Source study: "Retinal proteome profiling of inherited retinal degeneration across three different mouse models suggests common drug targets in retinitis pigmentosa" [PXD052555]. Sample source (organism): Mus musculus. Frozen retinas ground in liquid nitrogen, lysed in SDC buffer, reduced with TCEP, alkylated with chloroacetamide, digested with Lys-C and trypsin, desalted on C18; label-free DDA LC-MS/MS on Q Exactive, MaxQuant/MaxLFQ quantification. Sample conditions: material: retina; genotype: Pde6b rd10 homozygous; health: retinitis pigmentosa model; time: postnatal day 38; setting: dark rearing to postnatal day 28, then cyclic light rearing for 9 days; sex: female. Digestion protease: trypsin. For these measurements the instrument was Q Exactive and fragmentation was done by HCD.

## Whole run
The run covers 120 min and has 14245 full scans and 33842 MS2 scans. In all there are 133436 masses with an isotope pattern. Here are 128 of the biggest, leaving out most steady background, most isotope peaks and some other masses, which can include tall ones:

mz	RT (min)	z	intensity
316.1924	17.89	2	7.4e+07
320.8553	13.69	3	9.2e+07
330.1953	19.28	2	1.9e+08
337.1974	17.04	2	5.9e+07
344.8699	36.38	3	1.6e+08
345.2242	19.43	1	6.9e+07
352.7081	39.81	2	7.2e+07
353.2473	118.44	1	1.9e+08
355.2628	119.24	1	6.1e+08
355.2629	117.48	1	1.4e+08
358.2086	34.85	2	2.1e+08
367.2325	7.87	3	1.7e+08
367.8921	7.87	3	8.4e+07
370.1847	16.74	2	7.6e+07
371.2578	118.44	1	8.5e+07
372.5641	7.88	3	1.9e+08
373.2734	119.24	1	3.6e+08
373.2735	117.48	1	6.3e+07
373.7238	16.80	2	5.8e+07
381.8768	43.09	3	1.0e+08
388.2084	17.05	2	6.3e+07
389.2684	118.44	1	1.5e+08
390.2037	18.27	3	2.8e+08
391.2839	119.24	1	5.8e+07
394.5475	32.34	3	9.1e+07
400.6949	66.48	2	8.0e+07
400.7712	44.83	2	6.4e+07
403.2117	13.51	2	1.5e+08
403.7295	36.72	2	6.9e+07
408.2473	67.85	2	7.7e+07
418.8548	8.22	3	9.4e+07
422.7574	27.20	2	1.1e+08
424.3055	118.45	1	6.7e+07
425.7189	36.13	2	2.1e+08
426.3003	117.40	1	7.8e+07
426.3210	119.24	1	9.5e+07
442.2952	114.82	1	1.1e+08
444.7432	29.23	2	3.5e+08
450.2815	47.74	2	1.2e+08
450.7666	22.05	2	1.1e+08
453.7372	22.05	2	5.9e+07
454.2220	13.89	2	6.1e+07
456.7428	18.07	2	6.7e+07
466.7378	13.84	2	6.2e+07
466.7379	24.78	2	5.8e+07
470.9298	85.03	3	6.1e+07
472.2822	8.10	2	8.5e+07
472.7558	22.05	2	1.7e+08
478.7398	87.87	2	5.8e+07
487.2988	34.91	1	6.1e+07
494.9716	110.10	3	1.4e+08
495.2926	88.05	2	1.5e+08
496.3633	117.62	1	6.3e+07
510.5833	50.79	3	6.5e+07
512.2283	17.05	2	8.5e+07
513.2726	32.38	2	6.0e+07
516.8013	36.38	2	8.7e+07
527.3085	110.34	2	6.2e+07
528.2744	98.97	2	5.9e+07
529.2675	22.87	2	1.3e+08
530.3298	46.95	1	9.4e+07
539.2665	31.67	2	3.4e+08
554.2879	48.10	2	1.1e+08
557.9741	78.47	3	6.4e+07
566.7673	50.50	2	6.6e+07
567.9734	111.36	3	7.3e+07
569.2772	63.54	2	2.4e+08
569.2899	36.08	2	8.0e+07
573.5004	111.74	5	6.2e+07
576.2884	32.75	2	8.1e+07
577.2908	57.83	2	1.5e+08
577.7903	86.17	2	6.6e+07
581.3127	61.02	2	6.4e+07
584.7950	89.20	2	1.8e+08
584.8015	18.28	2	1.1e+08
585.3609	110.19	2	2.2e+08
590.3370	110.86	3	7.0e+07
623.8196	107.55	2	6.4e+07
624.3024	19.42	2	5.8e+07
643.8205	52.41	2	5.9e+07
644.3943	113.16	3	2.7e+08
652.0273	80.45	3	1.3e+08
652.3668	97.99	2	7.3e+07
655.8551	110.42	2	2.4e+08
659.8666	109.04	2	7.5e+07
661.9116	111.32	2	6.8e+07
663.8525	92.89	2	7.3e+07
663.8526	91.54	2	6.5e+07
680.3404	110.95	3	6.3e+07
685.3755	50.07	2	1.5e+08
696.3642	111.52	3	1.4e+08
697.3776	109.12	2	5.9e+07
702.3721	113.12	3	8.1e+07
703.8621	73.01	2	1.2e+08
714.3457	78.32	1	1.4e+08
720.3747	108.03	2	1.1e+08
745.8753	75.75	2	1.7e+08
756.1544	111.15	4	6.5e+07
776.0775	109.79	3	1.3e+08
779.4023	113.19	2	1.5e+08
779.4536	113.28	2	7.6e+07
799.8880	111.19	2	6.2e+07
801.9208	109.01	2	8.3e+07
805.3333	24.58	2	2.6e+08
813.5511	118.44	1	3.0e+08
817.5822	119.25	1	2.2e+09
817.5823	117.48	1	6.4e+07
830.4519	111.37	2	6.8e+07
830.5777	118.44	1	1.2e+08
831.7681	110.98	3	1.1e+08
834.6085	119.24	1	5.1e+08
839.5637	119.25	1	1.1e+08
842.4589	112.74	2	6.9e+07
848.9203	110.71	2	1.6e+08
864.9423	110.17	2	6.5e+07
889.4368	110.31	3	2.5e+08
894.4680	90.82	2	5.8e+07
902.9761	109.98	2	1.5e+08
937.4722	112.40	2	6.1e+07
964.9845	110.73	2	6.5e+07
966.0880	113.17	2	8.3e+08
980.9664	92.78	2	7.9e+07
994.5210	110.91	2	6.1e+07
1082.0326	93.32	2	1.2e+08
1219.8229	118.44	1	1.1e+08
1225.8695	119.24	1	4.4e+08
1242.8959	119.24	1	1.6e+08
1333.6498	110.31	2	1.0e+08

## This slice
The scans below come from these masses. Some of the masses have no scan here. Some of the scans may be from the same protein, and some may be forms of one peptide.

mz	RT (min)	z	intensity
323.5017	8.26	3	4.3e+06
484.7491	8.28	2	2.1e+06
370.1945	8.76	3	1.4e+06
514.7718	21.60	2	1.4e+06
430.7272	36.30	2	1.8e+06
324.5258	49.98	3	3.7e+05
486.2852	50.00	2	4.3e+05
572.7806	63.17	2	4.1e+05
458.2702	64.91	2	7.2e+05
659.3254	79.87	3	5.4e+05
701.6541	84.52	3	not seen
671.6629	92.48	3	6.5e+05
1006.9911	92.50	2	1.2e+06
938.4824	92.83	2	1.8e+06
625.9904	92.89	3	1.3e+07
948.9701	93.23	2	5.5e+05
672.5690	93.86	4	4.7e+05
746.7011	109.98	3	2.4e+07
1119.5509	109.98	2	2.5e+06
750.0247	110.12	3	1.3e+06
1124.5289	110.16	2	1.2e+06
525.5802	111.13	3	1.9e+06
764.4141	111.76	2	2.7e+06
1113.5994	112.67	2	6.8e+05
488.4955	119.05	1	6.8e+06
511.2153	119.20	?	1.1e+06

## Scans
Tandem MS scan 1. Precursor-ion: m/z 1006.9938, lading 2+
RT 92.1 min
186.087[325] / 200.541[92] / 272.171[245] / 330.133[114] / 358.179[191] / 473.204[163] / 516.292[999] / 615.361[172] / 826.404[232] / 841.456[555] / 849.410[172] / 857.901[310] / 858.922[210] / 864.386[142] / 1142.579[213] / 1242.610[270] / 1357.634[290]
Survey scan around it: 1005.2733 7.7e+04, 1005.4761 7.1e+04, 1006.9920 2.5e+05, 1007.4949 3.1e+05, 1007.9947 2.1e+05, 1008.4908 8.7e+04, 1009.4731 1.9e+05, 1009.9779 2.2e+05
Potential peptides:
1. ANIPIM[Oxidation]DTGENPEVPFPR (confidence 0.90)
From: V-type proton ATPase 116 kDa subunit a 1 (Atp6v0a1, Q9Z1G4)
Interpreted peaks:
y4	516.292
y7	841.456
b2	186.087
y15(2+)	857.901
y12	1357.634
y11	1242.610
y2	272.171
internal PIM[Oxidation]	358.179
y5	615.361
internal PIM[Oxidation]D	473.204

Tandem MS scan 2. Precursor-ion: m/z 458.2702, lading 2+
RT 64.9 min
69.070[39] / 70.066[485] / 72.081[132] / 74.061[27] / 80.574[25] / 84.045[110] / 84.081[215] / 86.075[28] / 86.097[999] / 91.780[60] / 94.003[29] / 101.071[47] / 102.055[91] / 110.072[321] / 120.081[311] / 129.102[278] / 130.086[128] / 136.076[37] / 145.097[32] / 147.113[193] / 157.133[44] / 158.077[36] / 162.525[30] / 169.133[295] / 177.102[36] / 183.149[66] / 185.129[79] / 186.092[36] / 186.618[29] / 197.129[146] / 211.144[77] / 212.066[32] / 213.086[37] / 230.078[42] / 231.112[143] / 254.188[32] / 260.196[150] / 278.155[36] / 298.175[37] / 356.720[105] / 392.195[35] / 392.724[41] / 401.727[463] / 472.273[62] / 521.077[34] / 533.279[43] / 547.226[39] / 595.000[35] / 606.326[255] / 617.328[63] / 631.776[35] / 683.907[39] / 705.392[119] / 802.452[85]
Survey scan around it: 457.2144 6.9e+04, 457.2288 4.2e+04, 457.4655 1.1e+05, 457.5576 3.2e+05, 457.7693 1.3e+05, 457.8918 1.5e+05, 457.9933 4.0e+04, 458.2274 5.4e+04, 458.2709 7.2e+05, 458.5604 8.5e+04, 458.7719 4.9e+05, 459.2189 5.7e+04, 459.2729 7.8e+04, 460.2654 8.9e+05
Potential peptides:
1. IPVTLNMK (confidence 0.99)
From: Acyl-protein thioesterase 2 (Lypla2, Q9WTL7)
Interpreted peaks:
imm L/I	86.097
imm P	70.066
y7(2+)	401.727
internal PV-CO	169.133
y1-H2O	129.102
y5	606.326
imm K-NH3	84.081
y1	147.113
internal PV	197.129
imm V	72.081
y1-NH3	130.086
y6	705.392
y7	802.452
b2	211.144
a2	183.149
y7-H2O(2+)	392.724
internal PVT	298.175
y2	278.155
y3	392.195
imm T	74.061

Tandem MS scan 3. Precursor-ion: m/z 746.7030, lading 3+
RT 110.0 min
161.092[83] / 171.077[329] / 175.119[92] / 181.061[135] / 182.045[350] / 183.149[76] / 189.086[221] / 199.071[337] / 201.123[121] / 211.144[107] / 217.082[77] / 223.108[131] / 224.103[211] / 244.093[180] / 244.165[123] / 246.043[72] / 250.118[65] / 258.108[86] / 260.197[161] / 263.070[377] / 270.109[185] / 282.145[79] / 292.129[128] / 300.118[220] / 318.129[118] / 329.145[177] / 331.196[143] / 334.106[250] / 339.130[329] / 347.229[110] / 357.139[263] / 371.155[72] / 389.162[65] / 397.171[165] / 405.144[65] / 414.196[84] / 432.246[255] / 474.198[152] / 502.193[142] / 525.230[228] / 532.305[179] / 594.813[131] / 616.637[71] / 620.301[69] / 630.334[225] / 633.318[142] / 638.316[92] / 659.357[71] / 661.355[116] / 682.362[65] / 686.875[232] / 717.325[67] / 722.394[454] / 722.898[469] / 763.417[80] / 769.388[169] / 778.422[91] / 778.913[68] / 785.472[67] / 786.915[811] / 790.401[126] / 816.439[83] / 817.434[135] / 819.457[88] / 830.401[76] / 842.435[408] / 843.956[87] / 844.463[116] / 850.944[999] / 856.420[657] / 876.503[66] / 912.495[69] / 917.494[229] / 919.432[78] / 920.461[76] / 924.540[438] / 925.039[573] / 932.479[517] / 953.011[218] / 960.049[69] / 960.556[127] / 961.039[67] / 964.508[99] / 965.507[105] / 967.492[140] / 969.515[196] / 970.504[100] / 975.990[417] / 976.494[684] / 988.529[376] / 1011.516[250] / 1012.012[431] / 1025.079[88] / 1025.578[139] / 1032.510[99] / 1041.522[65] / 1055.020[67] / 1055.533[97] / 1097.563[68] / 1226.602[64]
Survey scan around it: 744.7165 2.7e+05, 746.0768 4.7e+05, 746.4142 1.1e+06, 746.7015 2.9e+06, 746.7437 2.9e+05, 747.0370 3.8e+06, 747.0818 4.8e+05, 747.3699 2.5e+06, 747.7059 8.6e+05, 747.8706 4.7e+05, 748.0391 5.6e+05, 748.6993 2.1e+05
Potential peptides:
1. ESASYQEALARLEEEGQSLK (confidence 0.99)
From: Glial fibrillary acidic protein (Gfap, P03995)
Interpreted peaks:
y15(2+)	850.944
y14(2+)	786.915
y17(2+) 13C	976.494
y16(2+)	932.479
y13(2+) 13C	722.898
y13(2+)	722.394
y18(2+) 13C	1012.012
y17(2+)	975.990
y15-NH3(2+)	842.435
b2-H2O	199.071
b4-H2O	357.139
y18(2+)	1011.516
y12(2+)	686.875
y11(2+)	630.334
a2	189.086
b3-H2O	270.109
y5	532.305
internal QEA	329.145
y2	260.197
y17-NH3(2+)	967.492
y10(2+)	594.813
y7	790.401
y6	661.355
y3	347.229
y9	1032.510
y8	919.432
b2	217.082
y19(2+)	1055.020

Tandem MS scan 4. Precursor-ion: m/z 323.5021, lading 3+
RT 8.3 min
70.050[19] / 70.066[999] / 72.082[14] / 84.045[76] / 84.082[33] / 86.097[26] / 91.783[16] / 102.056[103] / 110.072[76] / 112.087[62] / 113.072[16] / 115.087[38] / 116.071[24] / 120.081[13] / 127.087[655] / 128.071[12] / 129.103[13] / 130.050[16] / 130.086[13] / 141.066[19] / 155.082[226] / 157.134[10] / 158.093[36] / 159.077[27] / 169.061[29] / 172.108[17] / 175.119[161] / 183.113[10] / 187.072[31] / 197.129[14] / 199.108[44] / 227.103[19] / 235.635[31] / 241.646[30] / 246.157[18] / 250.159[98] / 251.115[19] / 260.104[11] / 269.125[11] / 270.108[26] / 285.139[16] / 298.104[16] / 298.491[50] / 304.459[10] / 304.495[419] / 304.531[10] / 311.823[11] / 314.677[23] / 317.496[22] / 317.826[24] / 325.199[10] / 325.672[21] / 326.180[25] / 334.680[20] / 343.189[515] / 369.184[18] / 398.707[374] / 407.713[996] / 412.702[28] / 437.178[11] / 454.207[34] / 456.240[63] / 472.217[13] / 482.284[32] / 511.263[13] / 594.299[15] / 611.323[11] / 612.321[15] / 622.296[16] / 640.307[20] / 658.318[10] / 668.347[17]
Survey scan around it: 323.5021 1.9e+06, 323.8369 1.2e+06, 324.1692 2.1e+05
Potential peptides:
1. GPEGERPAR (confidence 0.99)
From: Small ribosomal subunit protein eS10 (Rps10, P63325)
Interpreted peaks:
imm P	70.066
y7(2+)	407.713
a2	127.087
y6(2+)	343.189
y8(3+)	304.495
y7-H2O(2+)	398.707
b2	155.082
y1	175.119
imm E	102.056
y4(2+)	250.159
imm E-H2O	84.045
y8(2+)	456.240
imm R-NH3	112.087
internal PE-CO	199.108
y1-NH3	158.093
y4-NH3	482.284
internal EG	187.072
y4-NH3(2+)	241.646
internal EG-H2O	169.061
internal EG-CO	159.077
y3-NH3	326.180
prec-NH3(3+)	317.826
y5(2+)	314.677
prec-H2O(3+)	317.496
y6-NH3(2+)	334.680
internal PE	227.103
y2	246.157
y6-NH3	668.347
y3(2+)	172.108
internal EGER	472.217
y5-NH3	611.323
y3-H2O	325.199

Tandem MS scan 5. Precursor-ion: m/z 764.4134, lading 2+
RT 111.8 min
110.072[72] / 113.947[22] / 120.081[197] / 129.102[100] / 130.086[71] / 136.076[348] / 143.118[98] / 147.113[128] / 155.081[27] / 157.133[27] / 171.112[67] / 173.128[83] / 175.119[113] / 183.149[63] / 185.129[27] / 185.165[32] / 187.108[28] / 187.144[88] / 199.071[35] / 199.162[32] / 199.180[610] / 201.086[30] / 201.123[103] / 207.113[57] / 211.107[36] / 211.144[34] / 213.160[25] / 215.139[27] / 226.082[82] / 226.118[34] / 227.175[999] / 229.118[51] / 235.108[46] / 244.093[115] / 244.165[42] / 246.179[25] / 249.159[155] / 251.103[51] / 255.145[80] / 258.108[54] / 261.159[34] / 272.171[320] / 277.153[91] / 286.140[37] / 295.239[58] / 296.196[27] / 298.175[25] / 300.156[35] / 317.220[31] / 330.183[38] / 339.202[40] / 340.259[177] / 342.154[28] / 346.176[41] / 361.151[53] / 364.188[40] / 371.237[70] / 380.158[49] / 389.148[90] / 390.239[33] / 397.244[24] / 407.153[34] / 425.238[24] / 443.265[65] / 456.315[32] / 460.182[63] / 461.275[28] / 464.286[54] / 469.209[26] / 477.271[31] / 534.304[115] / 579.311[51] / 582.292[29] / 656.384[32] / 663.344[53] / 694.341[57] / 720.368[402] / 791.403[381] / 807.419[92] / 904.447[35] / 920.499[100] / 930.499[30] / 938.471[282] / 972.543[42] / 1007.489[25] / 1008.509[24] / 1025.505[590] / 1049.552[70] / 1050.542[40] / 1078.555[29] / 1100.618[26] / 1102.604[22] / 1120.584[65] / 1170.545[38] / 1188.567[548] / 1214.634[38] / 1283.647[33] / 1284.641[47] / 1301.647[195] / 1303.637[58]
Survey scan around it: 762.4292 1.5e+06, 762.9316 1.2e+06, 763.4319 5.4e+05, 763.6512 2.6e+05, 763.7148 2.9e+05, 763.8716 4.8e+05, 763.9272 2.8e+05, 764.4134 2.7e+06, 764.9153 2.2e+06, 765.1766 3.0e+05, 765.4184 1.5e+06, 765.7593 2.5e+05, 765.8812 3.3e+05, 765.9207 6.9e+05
Potential peptides:
1. LLIYSFAGEYVPR (confidence 0.99)
From: Tyrosine-protein phosphatase non-receptor type substrate 1 (Sirpa, P97797)
Interpreted peaks:
b2	227.175
a2	199.180
y9	1025.505
y10	1188.567
y6	720.368
y7	791.403
imm Y	136.076
y2	272.171
y8	938.471
imm F	120.081
y11	1301.647
b3	340.259
internal IY-CO	249.159
y4	534.304
y1	175.119
internal IY	277.153
y2-NH3	255.145
y3	371.237
internal SF-CO	207.113
internal AGE	258.108
y5	663.344
internal YS	251.103
y11-H2O 13C	1284.641
internal SF	235.108
internal IYS-H2O	346.176
internal IYS	364.188
y11-H2O	1283.647
internal LIY	390.239
internal LIYS	477.271
internal YSFA	469.209
y9-H2O	1007.489
Apparently also in the isolation window: ENYAELLDDGFLK (2+, m/z 763.87): y1 147.113, b2 244.093, b3 407.153, y4 464.286, y5 579.311, y6 694.341, y7 807.419, y9 1049.552, y10 1120.584

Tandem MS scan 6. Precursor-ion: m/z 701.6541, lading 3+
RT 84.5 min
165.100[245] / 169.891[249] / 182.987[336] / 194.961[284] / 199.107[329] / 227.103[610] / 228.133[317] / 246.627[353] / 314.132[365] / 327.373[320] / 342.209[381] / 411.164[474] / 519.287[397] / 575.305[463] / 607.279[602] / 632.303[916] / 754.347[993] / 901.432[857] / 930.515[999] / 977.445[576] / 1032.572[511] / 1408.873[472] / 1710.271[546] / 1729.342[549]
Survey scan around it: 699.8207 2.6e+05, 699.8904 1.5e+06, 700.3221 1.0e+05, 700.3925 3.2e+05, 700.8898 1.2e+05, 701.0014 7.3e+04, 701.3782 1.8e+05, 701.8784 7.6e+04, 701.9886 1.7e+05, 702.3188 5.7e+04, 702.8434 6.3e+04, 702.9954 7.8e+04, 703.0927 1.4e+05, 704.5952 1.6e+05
Potential peptides:
1. SEHGPVFFPESEQPDC[Carbamidomethyl]LK (confidence 0.90)
From: Zinc finger protein 512 (Znf512, Q69Z99)
Interpreted peaks:
b7	754.347
y5	632.303
b6	607.279
b4	411.164
internal PES	314.132

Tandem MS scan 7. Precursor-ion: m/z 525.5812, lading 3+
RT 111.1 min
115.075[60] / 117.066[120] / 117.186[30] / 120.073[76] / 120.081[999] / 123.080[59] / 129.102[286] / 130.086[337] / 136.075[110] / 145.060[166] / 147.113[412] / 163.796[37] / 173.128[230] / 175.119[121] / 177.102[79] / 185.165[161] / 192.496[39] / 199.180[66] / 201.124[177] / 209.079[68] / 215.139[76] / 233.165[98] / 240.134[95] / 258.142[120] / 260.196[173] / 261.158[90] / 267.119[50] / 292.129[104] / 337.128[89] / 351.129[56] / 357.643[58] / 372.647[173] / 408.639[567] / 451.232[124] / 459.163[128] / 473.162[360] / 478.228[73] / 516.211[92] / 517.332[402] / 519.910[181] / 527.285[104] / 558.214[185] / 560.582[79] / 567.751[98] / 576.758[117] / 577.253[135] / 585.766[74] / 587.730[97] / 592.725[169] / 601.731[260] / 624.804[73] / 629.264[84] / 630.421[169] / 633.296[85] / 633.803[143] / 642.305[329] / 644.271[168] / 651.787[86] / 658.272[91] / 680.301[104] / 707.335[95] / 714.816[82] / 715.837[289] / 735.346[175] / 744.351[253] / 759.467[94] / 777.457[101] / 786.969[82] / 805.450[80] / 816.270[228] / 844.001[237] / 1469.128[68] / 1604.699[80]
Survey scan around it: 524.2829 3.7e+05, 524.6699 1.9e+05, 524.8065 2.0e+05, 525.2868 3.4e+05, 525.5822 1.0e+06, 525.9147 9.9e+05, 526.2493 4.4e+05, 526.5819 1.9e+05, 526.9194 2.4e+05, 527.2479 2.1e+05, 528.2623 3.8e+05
Potential peptides:
1. SGFIEEDELGSILK, carrying a calcium ion in place of two protons (+37.947 Da) at an undetermined site (confidence 0.90)
From: Parvalbumin alpha (Pvalb, P32848)
Interpreted peaks:
imm F	120.081
y1	147.113
y5	517.332
y1-NH3	130.086
y11(2+)	642.305
y12(2+)	715.837
y1-H2O	129.102
y13(2+)	744.351
internal SI-CO	173.128
b7	816.270
prec-NH3(3+)	519.910
internal SI	201.124
y13-H2O(2+)	735.346
y2	260.196
y6	630.421
b2	145.060
y10-NH3(2+)	577.253
internal LGS	258.142
a2	117.066
y10-H2O(2+)	576.758
b3	292.129
internal FI-CO	233.165
y12-NH3(2+)	707.335
internal LGS-H2O	240.134
y7	759.467
internal FI	261.158
y11-H2O(2+)	633.296
y10(2+)	585.766

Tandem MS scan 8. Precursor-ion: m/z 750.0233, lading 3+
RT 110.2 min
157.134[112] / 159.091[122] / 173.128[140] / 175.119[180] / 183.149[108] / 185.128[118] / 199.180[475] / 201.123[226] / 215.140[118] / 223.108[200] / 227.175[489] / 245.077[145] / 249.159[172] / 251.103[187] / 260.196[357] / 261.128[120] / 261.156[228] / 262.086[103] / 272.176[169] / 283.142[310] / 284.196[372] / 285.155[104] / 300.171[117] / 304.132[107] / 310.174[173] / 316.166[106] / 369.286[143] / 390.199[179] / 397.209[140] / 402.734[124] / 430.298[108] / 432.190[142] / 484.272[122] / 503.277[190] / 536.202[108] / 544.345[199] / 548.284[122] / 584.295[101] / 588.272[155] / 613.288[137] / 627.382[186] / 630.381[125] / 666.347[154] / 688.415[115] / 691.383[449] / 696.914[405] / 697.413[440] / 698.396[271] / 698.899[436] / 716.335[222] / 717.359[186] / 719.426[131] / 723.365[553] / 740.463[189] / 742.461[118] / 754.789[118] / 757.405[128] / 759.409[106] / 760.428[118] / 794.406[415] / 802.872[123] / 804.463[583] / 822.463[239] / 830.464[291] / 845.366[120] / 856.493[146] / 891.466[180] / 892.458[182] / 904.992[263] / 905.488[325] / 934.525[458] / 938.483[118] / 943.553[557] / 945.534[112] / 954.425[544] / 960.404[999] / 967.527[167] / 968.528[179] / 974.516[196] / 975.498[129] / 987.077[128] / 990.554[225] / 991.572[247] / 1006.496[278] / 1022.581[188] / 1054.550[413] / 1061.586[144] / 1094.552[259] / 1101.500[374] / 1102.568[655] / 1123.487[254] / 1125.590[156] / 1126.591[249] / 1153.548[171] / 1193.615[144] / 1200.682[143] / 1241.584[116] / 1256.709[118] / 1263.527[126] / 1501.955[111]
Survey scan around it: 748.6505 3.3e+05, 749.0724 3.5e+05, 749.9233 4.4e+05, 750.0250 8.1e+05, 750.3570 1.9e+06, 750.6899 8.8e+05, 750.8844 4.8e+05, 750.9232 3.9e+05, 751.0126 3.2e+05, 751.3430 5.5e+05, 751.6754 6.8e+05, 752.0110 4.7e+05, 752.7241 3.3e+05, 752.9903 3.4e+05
Potential peptides:
1. PAFGTNQEDYASYIM[Oxidation]NGIIK (confidence 0.99)
From: Vesicle-fusing ATPase (Nsf, P46460)
Interpreted peaks:
b9	960.404
y7	804.463
y6	691.383
y9	1054.550
internal GII	284.196
y2	260.196
b10	1123.487
y9-CH4SO	990.554
b7	716.335
y5	544.345
y7-CH4SO	740.463
y6-CH4SO	627.382
y8 13C	968.528
y8	967.527
y10	1125.590
b6	588.272
internal IM[Oxidation]NG	432.190
b12-H2O	1263.527
y7(2+)	402.734
y8(2+)	484.272
b8	845.366
y4	430.298
internal QEDY	536.202
b3	316.166
internal NGI	285.155

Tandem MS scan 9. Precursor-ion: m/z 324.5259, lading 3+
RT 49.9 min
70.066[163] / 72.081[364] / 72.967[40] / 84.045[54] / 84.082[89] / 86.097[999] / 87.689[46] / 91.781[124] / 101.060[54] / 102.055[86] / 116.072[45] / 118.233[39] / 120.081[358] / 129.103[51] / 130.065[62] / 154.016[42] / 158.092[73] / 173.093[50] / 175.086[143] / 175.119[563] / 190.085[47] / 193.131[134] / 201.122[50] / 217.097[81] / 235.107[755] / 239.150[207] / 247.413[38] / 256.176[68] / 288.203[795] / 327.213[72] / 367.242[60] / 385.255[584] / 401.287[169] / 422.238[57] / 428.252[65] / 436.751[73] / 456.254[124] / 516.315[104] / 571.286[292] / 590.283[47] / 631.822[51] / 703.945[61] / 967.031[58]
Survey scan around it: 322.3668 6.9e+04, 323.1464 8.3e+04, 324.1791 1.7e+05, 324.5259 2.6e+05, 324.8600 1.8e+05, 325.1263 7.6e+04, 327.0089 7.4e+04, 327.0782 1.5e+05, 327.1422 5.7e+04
Potential peptides:
1. VRAEDLLR (confidence 0.99)
From: Myosin-binding protein C, slow-type (Mybpc1, A0A571BEN1)
Interpreted peaks:
imm L/I	86.097
y2	288.203
y1	175.119
imm V	72.081
b2-NH3(2+)	120.081
b5	571.286
b2-NH3	239.150
y3	401.287
b4	456.254
y4	516.315
imm E	102.055
y7(2+)	436.751
y1-NH3	158.092
b3	327.213
b2	256.176
imm E-H2O	84.045

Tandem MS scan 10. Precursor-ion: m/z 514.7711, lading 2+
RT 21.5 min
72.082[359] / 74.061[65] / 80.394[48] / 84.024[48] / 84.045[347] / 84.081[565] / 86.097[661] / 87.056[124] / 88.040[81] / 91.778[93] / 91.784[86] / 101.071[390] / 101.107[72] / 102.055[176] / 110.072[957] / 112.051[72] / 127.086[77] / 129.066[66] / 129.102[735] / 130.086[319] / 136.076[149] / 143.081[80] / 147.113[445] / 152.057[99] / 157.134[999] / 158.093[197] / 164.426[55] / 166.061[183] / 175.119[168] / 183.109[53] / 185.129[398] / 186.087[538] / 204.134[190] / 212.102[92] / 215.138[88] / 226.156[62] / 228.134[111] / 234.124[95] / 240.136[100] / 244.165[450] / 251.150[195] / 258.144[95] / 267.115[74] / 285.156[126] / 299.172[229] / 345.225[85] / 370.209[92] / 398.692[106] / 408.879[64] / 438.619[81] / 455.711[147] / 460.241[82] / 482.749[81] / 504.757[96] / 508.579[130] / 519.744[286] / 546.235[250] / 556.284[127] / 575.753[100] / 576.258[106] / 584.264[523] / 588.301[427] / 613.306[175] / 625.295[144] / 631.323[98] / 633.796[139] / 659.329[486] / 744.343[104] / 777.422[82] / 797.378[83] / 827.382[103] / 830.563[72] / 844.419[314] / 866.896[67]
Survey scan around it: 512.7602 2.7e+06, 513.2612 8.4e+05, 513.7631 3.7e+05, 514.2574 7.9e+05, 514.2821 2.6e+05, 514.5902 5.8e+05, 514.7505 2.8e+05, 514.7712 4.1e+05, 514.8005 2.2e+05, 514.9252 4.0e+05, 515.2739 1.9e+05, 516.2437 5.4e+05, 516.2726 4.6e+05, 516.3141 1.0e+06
Potential peptides:
1. AINAAGASEPK (confidence 0.99)
From: Myosin-binding protein C, slow-type (Mybpc1, A0A571BEN1)
Interpreted peaks:
a2	157.134
y1-H2O	129.102
imm L/I	86.097
imm K-NH3	84.081
y2	244.165
y1	147.113
y6	588.301
b2	185.129
imm E-H2O	84.045
y1-NH3	130.086
y9	844.419
b3	299.172
imm E	102.055
imm N	87.056
y9-NH3	827.382
b4	370.209
y4	460.241
imm K	101.107
y2-H2O	226.156

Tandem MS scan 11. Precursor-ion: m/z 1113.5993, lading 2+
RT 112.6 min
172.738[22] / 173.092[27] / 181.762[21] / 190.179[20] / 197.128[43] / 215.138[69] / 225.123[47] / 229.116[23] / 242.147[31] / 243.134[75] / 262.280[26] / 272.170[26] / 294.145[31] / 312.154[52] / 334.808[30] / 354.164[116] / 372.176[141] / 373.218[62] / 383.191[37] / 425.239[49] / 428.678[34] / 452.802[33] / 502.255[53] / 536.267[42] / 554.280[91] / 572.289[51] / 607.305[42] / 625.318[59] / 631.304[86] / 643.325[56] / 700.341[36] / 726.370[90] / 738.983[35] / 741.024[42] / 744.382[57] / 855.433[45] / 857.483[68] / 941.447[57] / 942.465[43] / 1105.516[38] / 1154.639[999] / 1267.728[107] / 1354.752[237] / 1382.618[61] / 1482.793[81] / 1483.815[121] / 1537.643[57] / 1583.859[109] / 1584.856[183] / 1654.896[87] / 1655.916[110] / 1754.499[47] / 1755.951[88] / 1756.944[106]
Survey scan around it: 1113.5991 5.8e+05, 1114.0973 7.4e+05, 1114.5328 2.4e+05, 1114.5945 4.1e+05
Potential peptides:
1. EIEVTATQSIPSLLLEETPR (confidence 0.99)
From: Microtubule-associated protein (Map4, E9PZ43)
Interpreted peaks:
y10	1154.639
y12	1354.752
y14 13C	1584.856
b3	372.176
b3-H2O	354.164
y14	1583.859
y11	1267.728
y16 13C	1756.944
b5-H2O	554.280
b7-H2O	726.370
y16	1755.951
y15	1654.896
y5	631.304
b14	1482.793
b2	243.134
a2	215.138
y7	857.483
y3	373.218
b6-H2O	625.318
b7	744.382
b9-H2O	941.447
b6	643.325
y4	502.255
b5	572.289
b2-H2O	225.123
internal TA	173.092
y2	272.170
internal EV	229.116

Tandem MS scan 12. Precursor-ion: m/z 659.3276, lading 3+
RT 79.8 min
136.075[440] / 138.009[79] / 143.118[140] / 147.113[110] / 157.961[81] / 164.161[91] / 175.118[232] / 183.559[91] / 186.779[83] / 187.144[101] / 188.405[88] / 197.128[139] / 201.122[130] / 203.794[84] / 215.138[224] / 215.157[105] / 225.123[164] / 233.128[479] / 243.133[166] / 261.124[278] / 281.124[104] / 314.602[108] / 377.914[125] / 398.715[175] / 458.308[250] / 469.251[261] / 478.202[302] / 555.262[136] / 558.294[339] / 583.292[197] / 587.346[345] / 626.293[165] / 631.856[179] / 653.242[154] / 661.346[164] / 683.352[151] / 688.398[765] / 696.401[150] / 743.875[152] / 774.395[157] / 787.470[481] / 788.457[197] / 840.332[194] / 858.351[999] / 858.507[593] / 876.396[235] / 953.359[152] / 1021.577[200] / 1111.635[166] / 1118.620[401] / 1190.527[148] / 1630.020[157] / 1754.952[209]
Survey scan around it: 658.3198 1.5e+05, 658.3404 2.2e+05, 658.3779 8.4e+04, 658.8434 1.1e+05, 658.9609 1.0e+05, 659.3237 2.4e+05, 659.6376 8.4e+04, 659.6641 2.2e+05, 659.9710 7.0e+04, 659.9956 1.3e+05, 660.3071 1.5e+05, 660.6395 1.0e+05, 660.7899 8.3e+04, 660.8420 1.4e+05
Potential peptides:
1. [Carbamidomethyl]-RPSANC[Carbamidomethyl]DPYAVTEAIVR (confidence 0.70)
2. none of these (confidence 0.30)
From: Glutamine synthetase (Glul, P15105), if the peptide is right
Interpreted peaks:
b7	858.351
y6	688.398
y8	858.507
y7	787.470
internal PY-CO	233.128
imm Y	136.075
y10	1118.620
y5	587.346
b8(2+)	478.202
internal PY	261.124
b4	469.251
y4	458.308
y1	175.118
y9	1021.577
b5	583.292
b7-H2O	840.332
internal VT	201.122

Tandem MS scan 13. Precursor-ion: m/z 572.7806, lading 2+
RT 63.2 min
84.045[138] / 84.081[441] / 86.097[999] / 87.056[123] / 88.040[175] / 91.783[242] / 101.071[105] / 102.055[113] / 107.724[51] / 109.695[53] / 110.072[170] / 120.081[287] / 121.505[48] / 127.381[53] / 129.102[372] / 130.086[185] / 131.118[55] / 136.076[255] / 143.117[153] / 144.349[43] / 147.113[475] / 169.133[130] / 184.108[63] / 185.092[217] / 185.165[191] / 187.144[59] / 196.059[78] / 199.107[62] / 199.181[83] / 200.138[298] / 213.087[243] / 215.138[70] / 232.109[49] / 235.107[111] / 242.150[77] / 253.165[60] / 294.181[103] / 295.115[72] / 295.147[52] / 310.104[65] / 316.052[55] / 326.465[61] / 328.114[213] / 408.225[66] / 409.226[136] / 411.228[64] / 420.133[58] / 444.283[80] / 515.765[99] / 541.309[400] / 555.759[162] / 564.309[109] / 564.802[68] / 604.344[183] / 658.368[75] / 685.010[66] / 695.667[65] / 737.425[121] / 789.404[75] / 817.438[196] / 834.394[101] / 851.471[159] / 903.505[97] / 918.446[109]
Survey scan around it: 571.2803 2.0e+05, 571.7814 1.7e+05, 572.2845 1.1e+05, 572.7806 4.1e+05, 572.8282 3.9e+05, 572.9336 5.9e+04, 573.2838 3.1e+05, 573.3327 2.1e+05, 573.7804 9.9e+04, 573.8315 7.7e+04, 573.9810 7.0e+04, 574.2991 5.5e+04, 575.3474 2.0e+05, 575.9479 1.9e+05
Potential peptides:
1. DPDPEFPTVK (confidence 0.55)
2. none of these (confidence 0.45)
From: Phosphopentomutase (Pgm2, Q7TSV4), if the peptide is right
Interpreted peaks:
y1	147.113
imm K-NH3	84.081
y1-H2O	129.102
imm F	120.081
b2	213.087
a2	185.092
b3	328.114
y7	817.438
y1-NH3	130.086
a1	88.040
imm E-H2O	84.045
y7(2+)	409.226
imm E	102.055
y4	444.283
b3-H2O	310.104

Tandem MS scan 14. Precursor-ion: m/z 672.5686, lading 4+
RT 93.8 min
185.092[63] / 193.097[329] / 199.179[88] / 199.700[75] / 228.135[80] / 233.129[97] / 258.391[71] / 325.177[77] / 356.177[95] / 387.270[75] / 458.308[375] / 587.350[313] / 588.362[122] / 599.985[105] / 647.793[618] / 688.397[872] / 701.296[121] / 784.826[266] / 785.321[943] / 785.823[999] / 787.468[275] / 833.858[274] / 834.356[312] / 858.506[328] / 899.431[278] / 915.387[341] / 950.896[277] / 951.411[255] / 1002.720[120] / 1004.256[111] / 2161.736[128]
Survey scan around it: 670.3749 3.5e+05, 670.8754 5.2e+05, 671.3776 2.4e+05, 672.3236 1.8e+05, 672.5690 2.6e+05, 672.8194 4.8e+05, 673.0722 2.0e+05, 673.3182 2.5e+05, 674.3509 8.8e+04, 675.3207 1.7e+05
Potential peptides:
1. GYFEDRRPSAN[Deamidated]C[Carbamidomethyl]DPYAVTEAIVR (confidence 0.80)
2. none of these (confidence 0.20)
From: Glutamine synthetase (Glul, P15105), if the peptide is right
Interpreted peaks:
b13(2+) 13C	785.823
b13(2+)	785.321
y6	688.397
b11(2+)	647.793
y4	458.308
b15(2+)	915.387
a2	193.097
y8	858.506
y5	587.350
b14(2+) 13C	834.356
b16(2+)	950.896
y7	787.468
b14(2+)	833.858
y3	387.270
internal PS	185.092

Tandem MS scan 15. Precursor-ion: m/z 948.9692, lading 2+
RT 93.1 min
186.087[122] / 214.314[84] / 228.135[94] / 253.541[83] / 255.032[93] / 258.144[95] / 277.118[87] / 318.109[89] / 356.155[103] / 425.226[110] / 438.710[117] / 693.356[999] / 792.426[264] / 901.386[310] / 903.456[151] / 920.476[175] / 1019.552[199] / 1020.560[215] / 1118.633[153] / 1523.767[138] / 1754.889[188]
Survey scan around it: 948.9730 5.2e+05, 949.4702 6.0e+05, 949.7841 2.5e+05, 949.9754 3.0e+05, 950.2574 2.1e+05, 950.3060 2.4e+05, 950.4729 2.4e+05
Potential peptides:
1. NASTFEEVVQVPSAYQK (confidence 0.90)
From: Src substrate cortactin (Cttn, Q60598)
Interpreted peaks:
y6	693.356
y7	792.426
y9 13C	1020.560
y9	1019.552
y8	920.476
y8-NH3	903.456
y13	1523.767
b2	186.087
b4-H2O	356.155
y2-NH3	258.144
internal VQ	228.135
internal FE	277.118

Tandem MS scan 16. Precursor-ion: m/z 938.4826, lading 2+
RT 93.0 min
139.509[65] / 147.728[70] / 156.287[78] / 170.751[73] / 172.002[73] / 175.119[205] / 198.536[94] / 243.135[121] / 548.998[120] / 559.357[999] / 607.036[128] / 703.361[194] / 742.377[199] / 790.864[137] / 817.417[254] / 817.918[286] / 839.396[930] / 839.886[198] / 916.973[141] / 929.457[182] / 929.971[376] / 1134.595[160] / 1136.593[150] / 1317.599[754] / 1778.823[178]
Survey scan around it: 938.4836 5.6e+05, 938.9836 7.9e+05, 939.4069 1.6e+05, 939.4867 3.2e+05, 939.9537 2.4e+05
Potential peptides:
1. LEVERDNFAQDLGTLR (confidence 0.90)
From: Glial fibrillary acidic protein (Gfap, P03995)
Interpreted peaks:
y5	559.357
b7-NH3	839.396
b11	1317.599
prec-NH3(2+)	929.971
y14(2+) 13C	817.918
y14(2+)	817.417
y1	175.119
b6	742.377
y12(2+)	703.361
y10	1134.595
b2	243.135

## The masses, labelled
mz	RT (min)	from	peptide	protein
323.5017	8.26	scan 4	GPEGERPAR	Rps10
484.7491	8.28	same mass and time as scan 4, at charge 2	GPEGERPAR	Rps10
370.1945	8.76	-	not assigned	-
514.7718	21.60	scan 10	AINAAGASEPK	Mybpc1
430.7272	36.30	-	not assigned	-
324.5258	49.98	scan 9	VRAEDLLR	Mybpc1
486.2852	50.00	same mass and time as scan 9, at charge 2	VRAEDLLR	Mybpc1
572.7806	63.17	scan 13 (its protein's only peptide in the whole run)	DPDPEFPTVK (uncertain)	Pgm2, if the peptide is right (rests on one peptide)
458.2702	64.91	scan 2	IPVTLNMK	Lypla2
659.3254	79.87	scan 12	[Carbamidomethyl]-RPSANC[Carbamidomethyl]DPYAVTEAIVR (uncertain)	Glul, if the peptide is right
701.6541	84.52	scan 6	SEHGPVFFPESEQPDC[Carbamidomethyl]LK	Znf512
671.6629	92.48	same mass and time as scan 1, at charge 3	ANIPIM[Oxidation]DTGENPEVPFPR	Atp6v0a1
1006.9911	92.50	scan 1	ANIPIM[Oxidation]DTGENPEVPFPR	Atp6v0a1
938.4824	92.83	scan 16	LEVERDNFAQDLGTLR	Gfap
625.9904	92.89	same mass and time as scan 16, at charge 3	LEVERDNFAQDLGTLR	Gfap
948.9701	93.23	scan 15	NASTFEEVVQVPSAYQK	Cttn
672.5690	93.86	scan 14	GYFEDRRPSAN[Deamidated]C[Carbamidomethyl]DPYAVTEAIVR (uncertain)	Glul, if the peptide is right
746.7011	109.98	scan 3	ESASYQEALARLEEEGQSLK	Gfap
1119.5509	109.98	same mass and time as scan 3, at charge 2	ESASYQEALARLEEEGQSLK	Gfap
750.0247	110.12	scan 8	PAFGTNQEDYASYIM[Oxidation]NGIIK	Nsf
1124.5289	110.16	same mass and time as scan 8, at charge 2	PAFGTNQEDYASYIM[Oxidation]NGIIK	Nsf
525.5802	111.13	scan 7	SGFIEEDELGSILK and a calcium ion in place of two protons (+37.947 Da), position not fixed by the fragments	Pvalb
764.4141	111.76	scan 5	LLIYSFAGEYVPR	Sirpa
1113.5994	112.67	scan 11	EIEVTATQSIPSLLLEETPR	Map4
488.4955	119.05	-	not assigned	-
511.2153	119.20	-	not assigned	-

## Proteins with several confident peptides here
- Scans 3 and 16: 2 peptides of Glial fibrillary acidic protein (Gfap, P03995). These scans cover residues 134-149 and 317-336 of its 430 residues.
- Scans 9 and 10: 2 peptides of Myosin-binding protein C, slow-type (Mybpc1, A0A571BEN1). These scans cover residues 68-75 and 781-791 of its 1139 residues.